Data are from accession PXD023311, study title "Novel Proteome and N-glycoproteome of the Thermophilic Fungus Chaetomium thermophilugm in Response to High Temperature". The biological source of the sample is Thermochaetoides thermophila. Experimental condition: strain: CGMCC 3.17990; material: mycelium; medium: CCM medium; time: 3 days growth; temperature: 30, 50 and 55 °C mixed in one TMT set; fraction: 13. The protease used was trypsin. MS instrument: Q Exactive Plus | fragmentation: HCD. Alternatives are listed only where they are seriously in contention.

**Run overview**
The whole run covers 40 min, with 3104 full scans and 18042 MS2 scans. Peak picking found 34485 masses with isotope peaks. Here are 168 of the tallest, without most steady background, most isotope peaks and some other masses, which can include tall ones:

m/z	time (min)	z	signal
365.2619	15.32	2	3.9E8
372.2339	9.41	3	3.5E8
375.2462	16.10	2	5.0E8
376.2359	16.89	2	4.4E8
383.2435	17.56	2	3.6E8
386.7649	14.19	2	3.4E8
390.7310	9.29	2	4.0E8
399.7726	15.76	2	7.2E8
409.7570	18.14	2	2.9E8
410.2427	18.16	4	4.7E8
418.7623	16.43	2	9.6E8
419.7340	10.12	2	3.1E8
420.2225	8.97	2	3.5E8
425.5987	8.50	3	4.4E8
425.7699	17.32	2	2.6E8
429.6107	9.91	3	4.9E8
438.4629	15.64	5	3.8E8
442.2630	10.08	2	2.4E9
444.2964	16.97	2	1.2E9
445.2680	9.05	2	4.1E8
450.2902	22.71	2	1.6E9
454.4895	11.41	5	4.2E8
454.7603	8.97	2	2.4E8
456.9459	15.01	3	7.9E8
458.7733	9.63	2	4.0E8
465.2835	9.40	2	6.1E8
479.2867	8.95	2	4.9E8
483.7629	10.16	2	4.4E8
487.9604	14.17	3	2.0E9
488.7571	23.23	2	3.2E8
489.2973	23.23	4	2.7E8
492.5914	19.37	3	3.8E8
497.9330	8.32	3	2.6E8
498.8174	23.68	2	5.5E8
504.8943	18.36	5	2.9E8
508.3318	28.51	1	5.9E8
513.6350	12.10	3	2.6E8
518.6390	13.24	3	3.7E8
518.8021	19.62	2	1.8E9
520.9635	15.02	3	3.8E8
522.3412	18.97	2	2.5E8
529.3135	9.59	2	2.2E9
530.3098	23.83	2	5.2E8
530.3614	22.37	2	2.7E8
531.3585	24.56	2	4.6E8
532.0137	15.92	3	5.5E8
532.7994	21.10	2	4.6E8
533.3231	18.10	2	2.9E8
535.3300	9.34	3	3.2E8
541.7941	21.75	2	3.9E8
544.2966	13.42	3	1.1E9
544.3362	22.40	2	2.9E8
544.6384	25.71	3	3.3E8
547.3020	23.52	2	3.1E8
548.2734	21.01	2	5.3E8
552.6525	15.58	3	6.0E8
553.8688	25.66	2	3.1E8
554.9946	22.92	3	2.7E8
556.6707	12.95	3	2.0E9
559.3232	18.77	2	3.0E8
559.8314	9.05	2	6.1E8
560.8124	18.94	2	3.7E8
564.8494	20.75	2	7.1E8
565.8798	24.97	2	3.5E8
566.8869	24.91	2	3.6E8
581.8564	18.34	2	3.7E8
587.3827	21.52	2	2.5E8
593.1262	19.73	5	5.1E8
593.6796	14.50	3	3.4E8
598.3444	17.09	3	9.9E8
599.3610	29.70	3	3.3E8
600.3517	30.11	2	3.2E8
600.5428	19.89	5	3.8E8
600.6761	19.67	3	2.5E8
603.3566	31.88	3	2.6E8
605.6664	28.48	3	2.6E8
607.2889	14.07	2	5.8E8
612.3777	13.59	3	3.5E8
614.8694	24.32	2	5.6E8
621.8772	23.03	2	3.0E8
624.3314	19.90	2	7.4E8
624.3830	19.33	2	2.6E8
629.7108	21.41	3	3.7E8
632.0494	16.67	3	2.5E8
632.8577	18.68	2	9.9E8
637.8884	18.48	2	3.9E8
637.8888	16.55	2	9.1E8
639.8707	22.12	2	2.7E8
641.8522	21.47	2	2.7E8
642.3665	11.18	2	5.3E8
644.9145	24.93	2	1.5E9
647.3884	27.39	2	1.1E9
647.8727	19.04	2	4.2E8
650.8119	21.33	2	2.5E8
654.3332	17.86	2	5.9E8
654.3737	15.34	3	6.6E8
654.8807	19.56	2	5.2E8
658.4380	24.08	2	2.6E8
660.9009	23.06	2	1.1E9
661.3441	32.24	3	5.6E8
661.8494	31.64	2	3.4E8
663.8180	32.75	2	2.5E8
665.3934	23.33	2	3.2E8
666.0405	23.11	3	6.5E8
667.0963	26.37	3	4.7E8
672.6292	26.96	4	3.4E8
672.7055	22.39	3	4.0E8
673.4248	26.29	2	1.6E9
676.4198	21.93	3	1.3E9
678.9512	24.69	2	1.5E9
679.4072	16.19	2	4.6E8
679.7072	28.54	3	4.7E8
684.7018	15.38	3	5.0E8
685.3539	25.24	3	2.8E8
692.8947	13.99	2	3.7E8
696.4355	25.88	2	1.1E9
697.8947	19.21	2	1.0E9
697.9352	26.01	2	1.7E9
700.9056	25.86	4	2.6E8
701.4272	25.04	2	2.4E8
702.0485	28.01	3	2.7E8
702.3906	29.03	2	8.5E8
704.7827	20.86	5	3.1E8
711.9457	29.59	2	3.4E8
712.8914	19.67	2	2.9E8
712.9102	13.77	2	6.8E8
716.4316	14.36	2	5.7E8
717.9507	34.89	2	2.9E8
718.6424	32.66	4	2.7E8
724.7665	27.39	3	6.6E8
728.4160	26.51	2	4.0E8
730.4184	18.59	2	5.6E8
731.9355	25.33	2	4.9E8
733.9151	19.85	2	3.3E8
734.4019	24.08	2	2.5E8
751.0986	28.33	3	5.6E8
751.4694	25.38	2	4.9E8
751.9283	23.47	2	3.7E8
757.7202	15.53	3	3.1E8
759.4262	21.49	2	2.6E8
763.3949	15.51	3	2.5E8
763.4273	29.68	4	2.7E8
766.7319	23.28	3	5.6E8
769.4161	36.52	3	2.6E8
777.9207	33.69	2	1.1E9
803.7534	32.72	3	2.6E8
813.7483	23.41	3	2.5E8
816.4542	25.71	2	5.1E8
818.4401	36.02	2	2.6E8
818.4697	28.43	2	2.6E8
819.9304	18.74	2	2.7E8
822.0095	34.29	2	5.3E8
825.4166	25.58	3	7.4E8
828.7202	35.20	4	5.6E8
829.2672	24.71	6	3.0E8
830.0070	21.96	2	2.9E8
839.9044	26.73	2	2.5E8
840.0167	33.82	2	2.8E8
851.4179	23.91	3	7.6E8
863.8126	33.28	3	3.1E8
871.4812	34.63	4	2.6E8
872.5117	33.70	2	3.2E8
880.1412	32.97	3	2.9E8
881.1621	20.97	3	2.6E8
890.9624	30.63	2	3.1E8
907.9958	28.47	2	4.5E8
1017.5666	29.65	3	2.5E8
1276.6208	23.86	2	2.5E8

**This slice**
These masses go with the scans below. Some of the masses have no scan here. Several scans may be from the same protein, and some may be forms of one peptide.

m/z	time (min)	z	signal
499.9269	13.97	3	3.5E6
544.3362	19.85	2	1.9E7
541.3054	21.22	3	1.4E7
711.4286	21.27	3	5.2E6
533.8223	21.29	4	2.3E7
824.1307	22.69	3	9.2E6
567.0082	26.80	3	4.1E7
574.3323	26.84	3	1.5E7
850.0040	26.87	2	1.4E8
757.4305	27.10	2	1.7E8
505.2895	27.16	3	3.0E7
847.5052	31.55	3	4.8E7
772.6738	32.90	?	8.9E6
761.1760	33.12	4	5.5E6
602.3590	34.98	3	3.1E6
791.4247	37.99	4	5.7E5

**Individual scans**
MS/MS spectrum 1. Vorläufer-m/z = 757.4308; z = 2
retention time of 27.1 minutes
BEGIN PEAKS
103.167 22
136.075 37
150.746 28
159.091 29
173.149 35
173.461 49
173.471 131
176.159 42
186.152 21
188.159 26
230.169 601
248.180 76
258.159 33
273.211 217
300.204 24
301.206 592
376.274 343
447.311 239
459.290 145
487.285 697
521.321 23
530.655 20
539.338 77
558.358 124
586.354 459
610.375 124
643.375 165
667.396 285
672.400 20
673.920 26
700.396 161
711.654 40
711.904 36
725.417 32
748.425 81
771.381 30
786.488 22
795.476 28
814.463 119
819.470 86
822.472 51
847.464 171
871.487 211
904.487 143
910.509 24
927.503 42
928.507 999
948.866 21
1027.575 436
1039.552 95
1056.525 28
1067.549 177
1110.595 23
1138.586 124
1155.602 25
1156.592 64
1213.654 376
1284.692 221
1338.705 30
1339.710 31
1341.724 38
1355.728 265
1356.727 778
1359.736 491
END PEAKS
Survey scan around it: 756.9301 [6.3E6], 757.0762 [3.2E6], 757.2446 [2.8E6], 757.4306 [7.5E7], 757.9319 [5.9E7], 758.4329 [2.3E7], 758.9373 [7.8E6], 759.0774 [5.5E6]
What each peak is: 376.274 [y1]; 447.311 [y2]; 610.375 [y3]; 667.396 [y4]; 814.463 [y5]; 871.487 [y6]; 928.507 [y7]; 1027.575 [y8]; 1213.654 [y9]; 301.206 [b1]; 487.285 [b2]; 586.354 [b3]; 643.375 [b4]; 700.396 [b5]; 847.464 [b6]; 904.487 [b7]; 1067.549 [b8]; 1138.586 [b9]; 273.211 [a1]; 459.290 [a2]; 558.358 [a3]; 672.400 [a5]; 819.470 [a6]; 1039.552 [a8]; 1110.595 [a9]; 748.425 [prec-H2O²⁺]; 136.075 [Imm-Y]; 159.091 [Imm-W]; 230.169 [whole tag]
Ranking: {"[TMT6plex]-AWVGGFGYAK[TMT6plex]": "99%"}

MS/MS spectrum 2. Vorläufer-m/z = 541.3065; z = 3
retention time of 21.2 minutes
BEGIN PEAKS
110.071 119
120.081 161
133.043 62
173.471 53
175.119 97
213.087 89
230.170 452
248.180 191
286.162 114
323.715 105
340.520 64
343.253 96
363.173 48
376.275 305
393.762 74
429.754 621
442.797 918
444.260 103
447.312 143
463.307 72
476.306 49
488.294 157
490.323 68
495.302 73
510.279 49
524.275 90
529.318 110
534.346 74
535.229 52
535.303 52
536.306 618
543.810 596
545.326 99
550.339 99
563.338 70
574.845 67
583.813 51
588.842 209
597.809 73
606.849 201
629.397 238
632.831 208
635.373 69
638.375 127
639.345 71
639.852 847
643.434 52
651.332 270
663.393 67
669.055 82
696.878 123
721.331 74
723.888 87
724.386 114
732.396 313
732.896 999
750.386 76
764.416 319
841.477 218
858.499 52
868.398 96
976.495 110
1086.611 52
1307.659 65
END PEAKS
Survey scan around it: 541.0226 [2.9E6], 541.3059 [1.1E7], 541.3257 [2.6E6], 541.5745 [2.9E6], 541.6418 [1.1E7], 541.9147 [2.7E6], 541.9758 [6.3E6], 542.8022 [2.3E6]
What each peak is: 376.275 [y1]; 536.306 [y2]; 651.332 [y3]; 764.416 [y4]; 976.495 [y6]; 343.253 [b1]; 490.323 [b2]; 323.715 [b3²⁺]; 858.499 [b5]; 429.754 [b5²⁺]; 1086.611 [b7]; 543.810 [b7²⁺]; 629.397 [b3-NH3]; 841.477 [b5-NH3]; 535.303 [prec-H2O³⁺]; 120.081 [Imm-F]; 133.043 [Imm-C(cam)]; 230.170 [whole tag]
Ranking: {"[TMT6plex]-LFRPDLN[Deamidated]C[Carbamidomethyl]K[TMT6plex]": "99%"}

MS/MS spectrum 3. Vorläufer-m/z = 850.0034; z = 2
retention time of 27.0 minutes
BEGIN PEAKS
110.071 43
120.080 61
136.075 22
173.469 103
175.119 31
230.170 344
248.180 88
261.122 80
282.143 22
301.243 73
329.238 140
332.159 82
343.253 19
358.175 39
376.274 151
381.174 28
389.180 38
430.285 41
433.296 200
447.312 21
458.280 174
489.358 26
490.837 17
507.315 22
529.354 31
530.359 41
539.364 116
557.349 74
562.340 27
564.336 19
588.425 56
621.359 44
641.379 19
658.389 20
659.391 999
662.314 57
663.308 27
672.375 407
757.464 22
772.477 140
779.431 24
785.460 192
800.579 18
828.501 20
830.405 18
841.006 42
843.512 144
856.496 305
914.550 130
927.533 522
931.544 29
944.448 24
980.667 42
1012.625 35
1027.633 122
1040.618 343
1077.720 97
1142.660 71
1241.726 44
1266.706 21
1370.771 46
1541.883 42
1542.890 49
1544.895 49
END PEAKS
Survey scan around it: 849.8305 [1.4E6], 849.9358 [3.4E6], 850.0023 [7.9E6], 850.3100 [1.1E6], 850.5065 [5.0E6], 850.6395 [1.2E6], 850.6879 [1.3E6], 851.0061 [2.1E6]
What each peak is: 376.274 [y1]; 433.296 [y2]; 562.340 [y3]; 659.391 [y4]; 772.477 [y5]; 843.512 [y6]; 914.550 [y7]; 1027.633 [y8]; 1142.660 [y9]; 1241.726 [y10]; 1370.771 [y11]; 329.238 [b1]; 458.280 [b2]; 557.349 [b3]; 672.375 [b4]; 785.460 [b5]; 856.496 [b6]; 927.533 [b7]; 1040.618 [b8]; 1266.706 [b10]; 641.379 [y4-H2O]; 301.243 [a1]; 430.285 [a2]; 529.354 [a3]; 757.464 [a5]; 828.501 [a6]; 1012.625 [a8]; 841.006 [prec-H2O²⁺]; 230.170 [whole tag]
Ranking: {"[TMT6plex]-VEVDLAAIPEGK[TMT6plex]": "99%"}

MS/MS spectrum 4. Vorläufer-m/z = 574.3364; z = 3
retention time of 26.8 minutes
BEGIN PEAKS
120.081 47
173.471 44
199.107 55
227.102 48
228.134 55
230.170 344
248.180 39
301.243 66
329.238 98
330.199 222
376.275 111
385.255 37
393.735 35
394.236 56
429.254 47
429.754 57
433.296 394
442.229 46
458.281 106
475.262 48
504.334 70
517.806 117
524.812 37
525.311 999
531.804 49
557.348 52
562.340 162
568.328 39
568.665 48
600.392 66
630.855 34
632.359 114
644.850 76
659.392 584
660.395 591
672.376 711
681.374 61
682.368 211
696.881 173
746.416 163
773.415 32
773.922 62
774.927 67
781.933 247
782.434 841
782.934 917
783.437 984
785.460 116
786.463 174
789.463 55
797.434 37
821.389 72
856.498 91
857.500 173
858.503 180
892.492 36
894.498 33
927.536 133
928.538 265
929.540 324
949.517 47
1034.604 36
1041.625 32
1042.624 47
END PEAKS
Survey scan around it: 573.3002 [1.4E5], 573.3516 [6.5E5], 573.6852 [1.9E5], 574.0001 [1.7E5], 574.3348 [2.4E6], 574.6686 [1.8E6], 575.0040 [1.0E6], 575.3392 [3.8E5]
What each peak is: none
Ranking: no peptide assigned

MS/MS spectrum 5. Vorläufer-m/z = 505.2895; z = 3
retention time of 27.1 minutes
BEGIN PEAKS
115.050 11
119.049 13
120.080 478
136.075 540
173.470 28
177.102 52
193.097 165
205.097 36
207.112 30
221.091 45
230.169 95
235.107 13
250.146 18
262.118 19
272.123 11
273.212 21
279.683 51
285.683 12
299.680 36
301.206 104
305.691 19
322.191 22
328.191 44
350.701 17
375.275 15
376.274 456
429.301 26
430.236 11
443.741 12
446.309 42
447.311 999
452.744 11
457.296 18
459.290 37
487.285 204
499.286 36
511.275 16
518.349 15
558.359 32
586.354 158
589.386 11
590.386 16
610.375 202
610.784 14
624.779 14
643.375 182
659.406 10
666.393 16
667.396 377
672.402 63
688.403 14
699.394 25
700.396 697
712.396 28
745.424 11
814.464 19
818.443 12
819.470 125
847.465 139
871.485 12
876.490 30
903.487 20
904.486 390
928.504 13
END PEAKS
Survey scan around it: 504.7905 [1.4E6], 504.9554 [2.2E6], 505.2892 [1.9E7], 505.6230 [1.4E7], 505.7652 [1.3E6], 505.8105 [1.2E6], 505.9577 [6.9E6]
The same neutral mass as scan 1, at another charge and at about the same time. The peaks in common include scan 1's b7, y1, y2, y3, y4, y5, y6 and y7.
What each peak is: 376.274 [y1]; 447.311 [y2]; 610.375 [y3]; 305.691 [y3²⁺]; 667.396 [y4]; 814.464 [y5]; 871.485 [y6]; 928.504 [y7]; 301.206 [b1]; 487.285 [b2]; 586.354 [b3]; 643.375 [b4]; 700.396 [b5]; 847.465 [b6]; 904.486 [b7]; 429.301 [y2-H2O]; 273.212 [a1]; 459.290 [a2]; 558.359 [a3]; 672.402 [a5]; 819.470 [a6]; 876.490 [a7]; 499.286 [prec-H2O³⁺]; 115.050 [GG internal]; 177.102 [GF-CO internal]; 193.097 [GY-CO internal]; 205.097 [GF internal]; 207.112 [YA-CO internal]; 221.091 [GY internal]; 235.107 [YA internal]; 262.118 [GGF internal]; 120.080 [Imm-F]; 136.075 [Imm-Y]; 230.169 [whole tag]
Ranking: {"[TMT6plex]-AWVGGFGYAK[TMT6plex]": "99%"}

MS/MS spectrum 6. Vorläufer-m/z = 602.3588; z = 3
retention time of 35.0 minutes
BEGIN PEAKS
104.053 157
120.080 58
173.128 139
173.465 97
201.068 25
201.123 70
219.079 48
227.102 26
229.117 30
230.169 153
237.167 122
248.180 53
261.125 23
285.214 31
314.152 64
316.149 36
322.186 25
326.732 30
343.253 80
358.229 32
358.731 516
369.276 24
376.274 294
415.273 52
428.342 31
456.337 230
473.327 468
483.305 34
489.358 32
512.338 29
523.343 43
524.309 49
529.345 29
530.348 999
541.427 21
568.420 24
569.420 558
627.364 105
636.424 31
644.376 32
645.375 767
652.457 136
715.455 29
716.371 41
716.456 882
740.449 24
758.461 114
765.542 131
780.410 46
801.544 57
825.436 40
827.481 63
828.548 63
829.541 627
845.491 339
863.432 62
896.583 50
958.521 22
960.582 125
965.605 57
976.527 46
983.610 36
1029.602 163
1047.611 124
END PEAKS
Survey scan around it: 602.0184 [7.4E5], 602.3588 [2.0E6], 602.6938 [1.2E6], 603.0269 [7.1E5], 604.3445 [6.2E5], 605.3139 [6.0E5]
What each peak is: 376.274 [y1]; 473.327 [y2]; 237.167 [y2²⁺]; 530.348 [y3]; 645.375 [y4]; 758.461 [y5]; 845.491 [y6]; 976.527 [y7]; 343.253 [b1]; 456.337 [b2]; 569.420 [b3]; 716.456 [b4]; 829.541 [b5]; 960.582 [b6]; 1047.611 [b7]; 512.338 [y3-H2O]; 627.364 [y4-H2O]; 740.449 [y5-H2O]; 827.481 [y6-H2O]; 958.521 [y7-H2O]; 652.457 [b4-CH4SO]; 765.542 [b5-CH4SO]; 896.583 [b6-CH4SO]; 983.610 [b7-CH4SO]; 1029.602 [b7-H2O]; 428.342 [a2]; 541.427 [a3]; 801.544 [a5]; 173.128 [SI-CO internal]; 201.068 [MS-H2O internal]; 201.123 [SI internal]; 219.079 [MS internal]; 229.117 [ID internal]; 261.125 [IM[Oxidation] internal]; 316.149 [SID internal]; 104.053 [Imm-M]; 230.169 [whole tag]
Ranking: {"[TMT6plex]-LIIM[Oxidation]LMSIDGPK[TMT6plex]": "99%"}

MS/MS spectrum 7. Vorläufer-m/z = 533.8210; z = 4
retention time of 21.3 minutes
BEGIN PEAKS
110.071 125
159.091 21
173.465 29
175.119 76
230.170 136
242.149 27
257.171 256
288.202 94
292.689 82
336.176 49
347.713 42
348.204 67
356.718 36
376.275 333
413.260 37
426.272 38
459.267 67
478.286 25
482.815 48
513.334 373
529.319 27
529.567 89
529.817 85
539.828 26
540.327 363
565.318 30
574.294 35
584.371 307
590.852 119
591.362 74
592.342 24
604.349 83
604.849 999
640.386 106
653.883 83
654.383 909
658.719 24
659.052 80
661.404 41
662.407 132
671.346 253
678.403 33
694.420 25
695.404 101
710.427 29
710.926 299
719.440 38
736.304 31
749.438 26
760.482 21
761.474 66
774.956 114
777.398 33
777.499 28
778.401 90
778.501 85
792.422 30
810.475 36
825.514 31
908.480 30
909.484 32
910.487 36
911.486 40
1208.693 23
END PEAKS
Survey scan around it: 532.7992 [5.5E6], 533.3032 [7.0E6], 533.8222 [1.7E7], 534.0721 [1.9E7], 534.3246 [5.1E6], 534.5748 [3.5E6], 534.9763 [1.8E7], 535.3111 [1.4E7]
What each peak is: 376.275 [y1]; 513.334 [y2]; 257.171 [y2²⁺]; 584.371 [y3]; 292.689 [y3²⁺]; 356.718 [y4²⁺]; 825.514 [y5]; 413.260 [y5²⁺]; 426.272 [b3²⁺]; 482.815 [b4²⁺]; 540.327 [b5²⁺]; 1208.693 [b6]; 604.849 [b6²⁺]; 654.383 [b7²⁺]; 710.926 [b8²⁺]; 774.956 [b9²⁺]; 810.475 [b10²⁺]; 694.420 [y4-H2O]; 695.404 [y4-NH3]; 348.204 [y4-NH3²⁺]; 529.319 [prec-H2O⁴⁺]; 529.567 [prec-NH3⁴⁺]; 242.149 [IQ internal]; 110.071 [Imm-H]; 230.170 [whole tag]; 529.817 [prec-NH3⁴⁺ M+1]
Ranking: {"[TMT6plex]-K[TMT6plex]YTIDEVIQAHK[TMT6plex]": "99%"}

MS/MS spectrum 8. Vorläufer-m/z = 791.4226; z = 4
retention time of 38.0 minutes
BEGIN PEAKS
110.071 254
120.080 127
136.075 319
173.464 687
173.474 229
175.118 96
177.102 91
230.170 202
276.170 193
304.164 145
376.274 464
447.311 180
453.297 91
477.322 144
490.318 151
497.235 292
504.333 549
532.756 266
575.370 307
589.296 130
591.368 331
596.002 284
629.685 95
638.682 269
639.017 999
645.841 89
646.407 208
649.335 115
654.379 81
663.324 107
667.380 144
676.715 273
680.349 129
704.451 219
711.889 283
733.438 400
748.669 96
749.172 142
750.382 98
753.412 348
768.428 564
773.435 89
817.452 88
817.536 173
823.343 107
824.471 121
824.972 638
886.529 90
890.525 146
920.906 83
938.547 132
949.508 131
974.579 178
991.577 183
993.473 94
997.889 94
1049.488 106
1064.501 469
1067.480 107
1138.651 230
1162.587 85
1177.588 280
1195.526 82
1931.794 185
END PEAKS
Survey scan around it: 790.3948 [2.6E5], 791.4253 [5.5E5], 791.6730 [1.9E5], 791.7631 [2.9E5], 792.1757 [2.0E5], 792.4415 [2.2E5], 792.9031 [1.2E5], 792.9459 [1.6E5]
What each peak is: 376.274 [y1]; 447.311 [y2]; 504.333 [y3]; 575.370 [y4]; 646.407 [y5]; 733.438 [y6]; 974.579 [y9]; 649.335 [b5]; 750.382 [b6]; 993.473 [b8]; 1064.501 [b9]; 1177.588 [b10]; 120.080 [Imm-F]; 136.075 [Imm-Y]; 230.170 [whole tag]
Ranking: {"[TMT6plex]-TSGSSTQN[Deamidated]ALISYFMVGTLGAISAAGAK[TMT6plex]": "75%", "[TMT6plex]-TSGSSTQ[Deamidated]NALISYFMVGTLGAISAAGAK[TMT6plex]": "15%"}
The fragments leave the site open.

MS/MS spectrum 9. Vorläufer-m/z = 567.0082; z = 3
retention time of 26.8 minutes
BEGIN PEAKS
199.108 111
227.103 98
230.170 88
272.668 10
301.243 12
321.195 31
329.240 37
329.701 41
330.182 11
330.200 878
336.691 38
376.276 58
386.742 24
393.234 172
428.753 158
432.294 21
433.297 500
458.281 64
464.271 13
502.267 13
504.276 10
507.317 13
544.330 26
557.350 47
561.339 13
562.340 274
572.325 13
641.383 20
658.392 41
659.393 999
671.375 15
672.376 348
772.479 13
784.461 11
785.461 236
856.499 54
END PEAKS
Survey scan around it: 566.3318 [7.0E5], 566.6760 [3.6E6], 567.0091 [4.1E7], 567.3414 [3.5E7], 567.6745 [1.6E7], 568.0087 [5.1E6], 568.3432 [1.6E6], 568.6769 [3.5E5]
The same neutral mass as scan 3, at another charge and at about the same time. Shared peaks include scan 3's b4, b5, b6, y1, y2, y3, y4 and y5.
What each peak is: 376.276 [y1]; 433.297 [y2]; 562.340 [y3]; 659.393 [y4]; 330.200 [y4²⁺]; 772.479 [y5]; 386.742 [y5²⁺]; 329.240 [b1]; 458.281 [b2]; 557.350 [b3]; 672.376 [b4]; 785.461 [b5]; 856.499 [b6]; 544.330 [y3-H2O]; 272.668 [y3-H2O²⁺]; 641.383 [y4-H2O]; 321.195 [y4-H2O²⁺]; 301.243 [a1]; 199.108 [PE-CO internal]; 227.103 [PE internal]; 230.170 [whole tag]
Ranking: {"[TMT6plex]-VEVDLAAIPEGK[TMT6plex]": "90%"}

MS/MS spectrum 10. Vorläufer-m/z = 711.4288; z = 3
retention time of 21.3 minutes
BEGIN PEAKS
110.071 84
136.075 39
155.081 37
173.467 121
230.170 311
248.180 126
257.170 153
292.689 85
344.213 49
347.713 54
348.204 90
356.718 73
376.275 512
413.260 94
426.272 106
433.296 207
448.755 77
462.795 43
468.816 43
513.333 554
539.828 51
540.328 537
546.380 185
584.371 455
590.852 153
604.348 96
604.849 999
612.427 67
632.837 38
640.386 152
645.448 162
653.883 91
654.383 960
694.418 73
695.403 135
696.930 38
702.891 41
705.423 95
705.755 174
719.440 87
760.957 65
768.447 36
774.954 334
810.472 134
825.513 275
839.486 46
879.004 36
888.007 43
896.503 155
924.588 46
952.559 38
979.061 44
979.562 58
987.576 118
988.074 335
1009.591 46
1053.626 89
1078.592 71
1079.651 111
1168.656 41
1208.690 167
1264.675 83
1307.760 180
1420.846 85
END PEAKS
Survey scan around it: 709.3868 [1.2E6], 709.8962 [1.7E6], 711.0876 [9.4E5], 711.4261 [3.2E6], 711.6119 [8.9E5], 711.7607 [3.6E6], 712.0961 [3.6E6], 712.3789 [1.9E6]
The same neutral mass as scan 7, in a different charge state and at about the same time. The peaks in common include that scan's y1, y2, y2²⁺, y3, y3²⁺, y4²⁺, y5 and y5²⁺.
What each peak is: 376.275 [y1]; 513.333 [y2]; 257.170 [y2²⁺]; 584.371 [y3]; 292.689 [y3²⁺]; 356.718 [y4²⁺]; 825.513 [y5]; 413.260 [y5²⁺]; 924.588 [y6]; 462.795 [y6²⁺]; 1053.626 [y7]; 1168.656 [y8]; 426.272 [b3²⁺]; 1079.651 [b5]; 540.328 [b5²⁺]; 1208.690 [b6]; 604.849 [b6²⁺]; 1307.760 [b7]; 654.383 [b7²⁺]; 1420.846 [b8]; 774.954 [b9²⁺]; 810.472 [b10²⁺]; 879.004 [b11²⁺]; 694.418 [y4-H2O]; 695.403 [y4-NH3]; 348.204 [y4-NH3²⁺]; 705.423 [prec-H2O³⁺]; 705.755 [prec-NH3³⁺]; 110.071 [Imm-H]; 136.075 [Imm-Y]; 230.170 [whole tag]
Ranking: {"[TMT6plex]-K[TMT6plex]YTIDEVIQAHK[TMT6plex]": "99%"}

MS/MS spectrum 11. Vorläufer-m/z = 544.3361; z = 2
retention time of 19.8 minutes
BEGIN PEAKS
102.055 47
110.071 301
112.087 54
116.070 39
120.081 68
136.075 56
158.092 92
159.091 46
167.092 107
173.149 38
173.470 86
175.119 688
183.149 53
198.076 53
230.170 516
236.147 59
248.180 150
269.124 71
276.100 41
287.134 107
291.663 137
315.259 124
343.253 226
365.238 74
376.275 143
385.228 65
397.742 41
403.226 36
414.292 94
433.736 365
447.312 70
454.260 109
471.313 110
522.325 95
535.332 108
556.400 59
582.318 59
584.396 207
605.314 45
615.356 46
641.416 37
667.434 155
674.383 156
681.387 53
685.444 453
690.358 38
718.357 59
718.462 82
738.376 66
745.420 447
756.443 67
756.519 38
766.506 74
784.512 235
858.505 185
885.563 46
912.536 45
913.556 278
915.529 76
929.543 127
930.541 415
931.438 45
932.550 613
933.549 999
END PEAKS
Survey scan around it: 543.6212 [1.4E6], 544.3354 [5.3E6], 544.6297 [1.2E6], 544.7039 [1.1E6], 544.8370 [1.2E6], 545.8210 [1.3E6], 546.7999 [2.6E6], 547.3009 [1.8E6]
What each peak is: 175.119 [y1]; 403.226 [y3]; 674.383 [y6]; 745.420 [y7]; 343.253 [b1]; 414.292 [b2]; 471.313 [b3]; 584.396 [b4]; 685.444 [b5]; 784.512 [b6]; 913.556 [b7]; 158.092 [y1-NH3]; 287.134 [y2-NH3]; 667.434 [b5-H2O]; 766.506 [b6-H2O]; 315.259 [a1]; 556.400 [a4]; 756.519 [a6]; 885.563 [a7]; 535.332 [prec-H2O²⁺]; 102.055 [Imm-E]; 112.087 [Imm-R-NH3]; 230.170 [whole tag]
Ranking: {"[TMT6plex]-LAGLTVER": "99%"}

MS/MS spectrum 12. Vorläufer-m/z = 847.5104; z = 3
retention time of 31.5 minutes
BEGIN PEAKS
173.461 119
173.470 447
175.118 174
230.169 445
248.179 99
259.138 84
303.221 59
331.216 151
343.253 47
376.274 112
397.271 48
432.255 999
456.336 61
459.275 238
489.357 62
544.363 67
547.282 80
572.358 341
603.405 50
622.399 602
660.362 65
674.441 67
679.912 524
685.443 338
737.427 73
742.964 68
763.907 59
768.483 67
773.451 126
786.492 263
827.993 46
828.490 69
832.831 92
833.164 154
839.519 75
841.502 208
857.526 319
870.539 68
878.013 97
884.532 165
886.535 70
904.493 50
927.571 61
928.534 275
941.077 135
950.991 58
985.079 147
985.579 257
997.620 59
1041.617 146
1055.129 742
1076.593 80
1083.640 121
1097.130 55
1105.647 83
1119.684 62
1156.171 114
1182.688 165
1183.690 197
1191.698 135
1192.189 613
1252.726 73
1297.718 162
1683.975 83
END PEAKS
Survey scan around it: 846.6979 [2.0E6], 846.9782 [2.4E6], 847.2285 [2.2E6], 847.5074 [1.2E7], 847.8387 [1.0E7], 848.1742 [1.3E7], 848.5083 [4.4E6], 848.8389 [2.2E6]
What each peak is: 175.118 [y1]; 432.255 [y4]; 547.282 [y5]; 660.362 [y6]; 773.451 [y7]; 886.535 [y8]; 622.399 [y9²⁺]; 679.912 [y10²⁺]; 737.427 [y11²⁺]; 1683.975 [y13]; 878.013 [y14²⁺]; 928.534 [y15²⁺]; 985.079 [y16²⁺]; 1041.617 [y17²⁺]; 1105.647 [y18²⁺]; 331.216 [b1]; 459.275 [b2]; 572.358 [b3]; 685.443 [b4]; 786.492 [b5]; 857.526 [b6]; 1182.688 [b9]; 1297.718 [b10]; 827.993 [b11²⁺]; 884.532 [b12²⁺]; 941.077 [b13²⁺]; 997.620 [b14²⁺]; 1055.129 [b15²⁺]; 1083.640 [b16²⁺]; 1183.690 [b18²⁺]; 259.138 [y2-NH3]; 1097.130 [y18-NH3²⁺]; 768.483 [b5-H2O]; 839.519 [b6-H2O]; 303.221 [a1]; 544.363 [a3]; 841.502 [prec-H2O³⁺]; 230.169 [whole tag]; 828.490 [b11²⁺ M+1]; 985.579 [y16²⁺ M+1]
Ranking: {"[TMT6plex]-TQLITAPLDDK[TMT6plex]LILDGVTR": "90%"}

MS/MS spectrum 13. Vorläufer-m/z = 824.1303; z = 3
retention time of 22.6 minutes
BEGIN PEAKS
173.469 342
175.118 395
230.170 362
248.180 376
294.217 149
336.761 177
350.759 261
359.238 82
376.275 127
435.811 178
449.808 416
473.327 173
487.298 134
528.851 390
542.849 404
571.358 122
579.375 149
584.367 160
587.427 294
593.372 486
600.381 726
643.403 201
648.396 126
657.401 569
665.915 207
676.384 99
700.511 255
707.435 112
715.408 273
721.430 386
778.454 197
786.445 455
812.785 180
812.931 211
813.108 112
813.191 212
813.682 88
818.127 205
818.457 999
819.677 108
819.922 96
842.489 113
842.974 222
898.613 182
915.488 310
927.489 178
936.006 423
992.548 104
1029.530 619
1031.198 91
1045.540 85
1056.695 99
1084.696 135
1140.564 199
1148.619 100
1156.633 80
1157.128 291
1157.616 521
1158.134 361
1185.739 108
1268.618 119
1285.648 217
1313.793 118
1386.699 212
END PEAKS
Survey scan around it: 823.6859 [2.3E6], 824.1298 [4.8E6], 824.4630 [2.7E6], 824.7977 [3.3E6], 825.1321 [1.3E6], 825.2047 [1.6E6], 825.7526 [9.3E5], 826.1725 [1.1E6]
What each peak is: 175.118 [y1]; 359.238 [y3]; 487.298 [y4]; 600.381 [y5]; 715.408 [y6]; 786.445 [y7]; 915.488 [y8]; 1029.530 [y9]; 1285.648 [y11]; 1386.699 [y12]; 587.427 [b1]; 294.217 [b1²⁺]; 700.511 [b2]; 350.759 [b2²⁺]; 898.613 [b4]; 449.808 [b4²⁺]; 1084.696 [b5]; 542.849 [b5²⁺]; 1185.739 [b6]; 593.372 [b6²⁺]; 1313.793 [b7]; 657.401 [b7²⁺]; 721.430 [b8²⁺]; 778.454 [b9²⁺]; 842.974 [b10²⁺]; 936.006 [b12²⁺]; 992.548 [b13²⁺]; 1140.564 [y10-NH3]; 1268.618 [y11-NH3]; 584.367 [b6-H2O²⁺]; 648.396 [b7-H2O²⁺]; 927.489 [b12-NH3²⁺]; 1056.695 [a5]; 818.127 [prec-H2O³⁺]; 818.457 [prec-NH3³⁺]; 230.170 [whole tag]
Ranking: {"[TMT6plex]-K[TMT6plex]LPTWTQQNEADIQLAR": "99%"}

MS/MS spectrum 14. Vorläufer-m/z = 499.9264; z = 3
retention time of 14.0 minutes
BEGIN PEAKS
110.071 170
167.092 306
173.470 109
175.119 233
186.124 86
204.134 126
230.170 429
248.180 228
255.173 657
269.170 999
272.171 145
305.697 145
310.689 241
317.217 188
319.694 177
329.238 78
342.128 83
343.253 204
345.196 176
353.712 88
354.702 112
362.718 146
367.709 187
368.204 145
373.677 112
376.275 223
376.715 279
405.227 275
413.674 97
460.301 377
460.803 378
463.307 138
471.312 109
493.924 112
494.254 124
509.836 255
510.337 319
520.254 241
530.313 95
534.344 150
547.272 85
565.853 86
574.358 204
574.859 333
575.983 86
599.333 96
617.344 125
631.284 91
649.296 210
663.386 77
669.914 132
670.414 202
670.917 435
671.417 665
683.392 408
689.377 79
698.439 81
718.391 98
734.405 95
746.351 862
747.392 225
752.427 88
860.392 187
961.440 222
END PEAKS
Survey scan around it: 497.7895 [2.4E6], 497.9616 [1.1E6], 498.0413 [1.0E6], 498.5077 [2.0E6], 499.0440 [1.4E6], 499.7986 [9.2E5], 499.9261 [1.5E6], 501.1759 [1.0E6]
What each peak is: 175.119 [y1]; 405.227 [y3]; 520.254 [y4]; 649.296 [y5]; 746.351 [y6]; 373.677 [y6²⁺]; 860.392 [y7]; 961.440 [y8]; 343.253 [b1]; 269.170 [b2²⁺]; 319.694 [b3²⁺]; 752.427 [b4]; 376.715 [b4²⁺]; 547.272 [b7²⁺]; 631.284 [y5-H2O]; 310.689 [b3-H2O²⁺]; 367.709 [b4-H2O²⁺]; 368.204 [b4-NH3²⁺]; 493.924 [prec-H2O³⁺]; 494.254 [prec-NH3³⁺]; 342.128 [PED internal]; 110.071 [Imm-H]; 230.170 [whole tag]
Ranking: {"[TMT6plex]-LH[Carbamidomethyl]TNPEDMVR": "90%"}

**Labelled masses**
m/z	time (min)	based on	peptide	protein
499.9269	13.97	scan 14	[TMT6plex]-LH[Carbamidomethyl]TNPEDMVR	Branched-chain-amino-acid aminotransferase (G0SE93)
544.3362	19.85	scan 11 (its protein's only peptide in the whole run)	[TMT6plex]-LAGLTVER	AB hydrolase-1 domain-containing protein (G0RYS6) (rests on one peptide)
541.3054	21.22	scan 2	[TMT6plex]-LFRPDLN[Deamidated]C[Carbamidomethyl]K[TMT6plex]	Branched-chain-amino-acid aminotransferase (G0SE93)
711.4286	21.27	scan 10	[TMT6plex]-K[TMT6plex]YTIDEVIQAHK[TMT6plex]	Branched-chain-amino-acid aminotransferase (G0SE93)
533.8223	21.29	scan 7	[TMT6plex]-K[TMT6plex]YTIDEVIQAHK[TMT6plex]	Branched-chain-amino-acid aminotransferase (G0SE93)
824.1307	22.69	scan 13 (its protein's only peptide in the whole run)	[TMT6plex]-K[TMT6plex]LPTWTQQNEADIQLAR	alpha-1,2-Mannosidase (G0SBM0) (rests on one peptide)
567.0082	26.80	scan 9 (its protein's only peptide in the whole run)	[TMT6plex]-VEVDLAAIPEGK[TMT6plex]	Cytochrome b-c1 complex subunit Rieske, mitochondrial (G0S7E0) (rests on one peptide)
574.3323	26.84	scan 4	unassigned	-
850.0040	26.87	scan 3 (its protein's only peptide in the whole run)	[TMT6plex]-VEVDLAAIPEGK[TMT6plex]	Cytochrome b-c1 complex subunit Rieske, mitochondrial (G0S7E0) (rests on one peptide)
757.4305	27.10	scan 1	[TMT6plex]-AWVGGFGYAK[TMT6plex]	Branched-chain-amino-acid aminotransferase (G0SE93)
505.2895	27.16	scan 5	[TMT6plex]-AWVGGFGYAK[TMT6plex]	Branched-chain-amino-acid aminotransferase (G0SE93)
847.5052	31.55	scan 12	[TMT6plex]-TQLITAPLDDK[TMT6plex]LILDGVTR	Branched-chain-amino-acid aminotransferase (G0SE93)
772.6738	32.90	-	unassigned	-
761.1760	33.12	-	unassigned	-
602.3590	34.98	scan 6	[TMT6plex]-LIIM[Oxidation]LMSIDGPK[TMT6plex]	Branched-chain-amino-acid aminotransferase (G0SE93)
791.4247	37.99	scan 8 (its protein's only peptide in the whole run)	[TMT6plex]-TSGSSTQN[Deamidated]ALISYFMVGTLGAISAAGAK[TMT6plex] (site uncertain)	Cytochrome b-c1 complex subunit Rieske, mitochondrial (G0S7E0) (rests on one peptide)

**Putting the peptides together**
- Scans 1, 2, 5, 6, 7, 10, 12 and 14: 6 peptides of Branched-chain-amino-acid aminotransferase (CTHT_0062930, G0SE93, Chaetomium thermophilum). These scans cover residues 131-139, 161-172, 225-244, 296-314 and 335-346 of its 415 residues.
- Scans 3, 8 and 9: 2 peptides of Cytochrome b-c1 complex subunit Rieske, mitochondrial (CTHT_0036520, G0S7E0, Chaetomium thermophilum). These scans cover residues 63-90 and 112-123 of its 235 residues.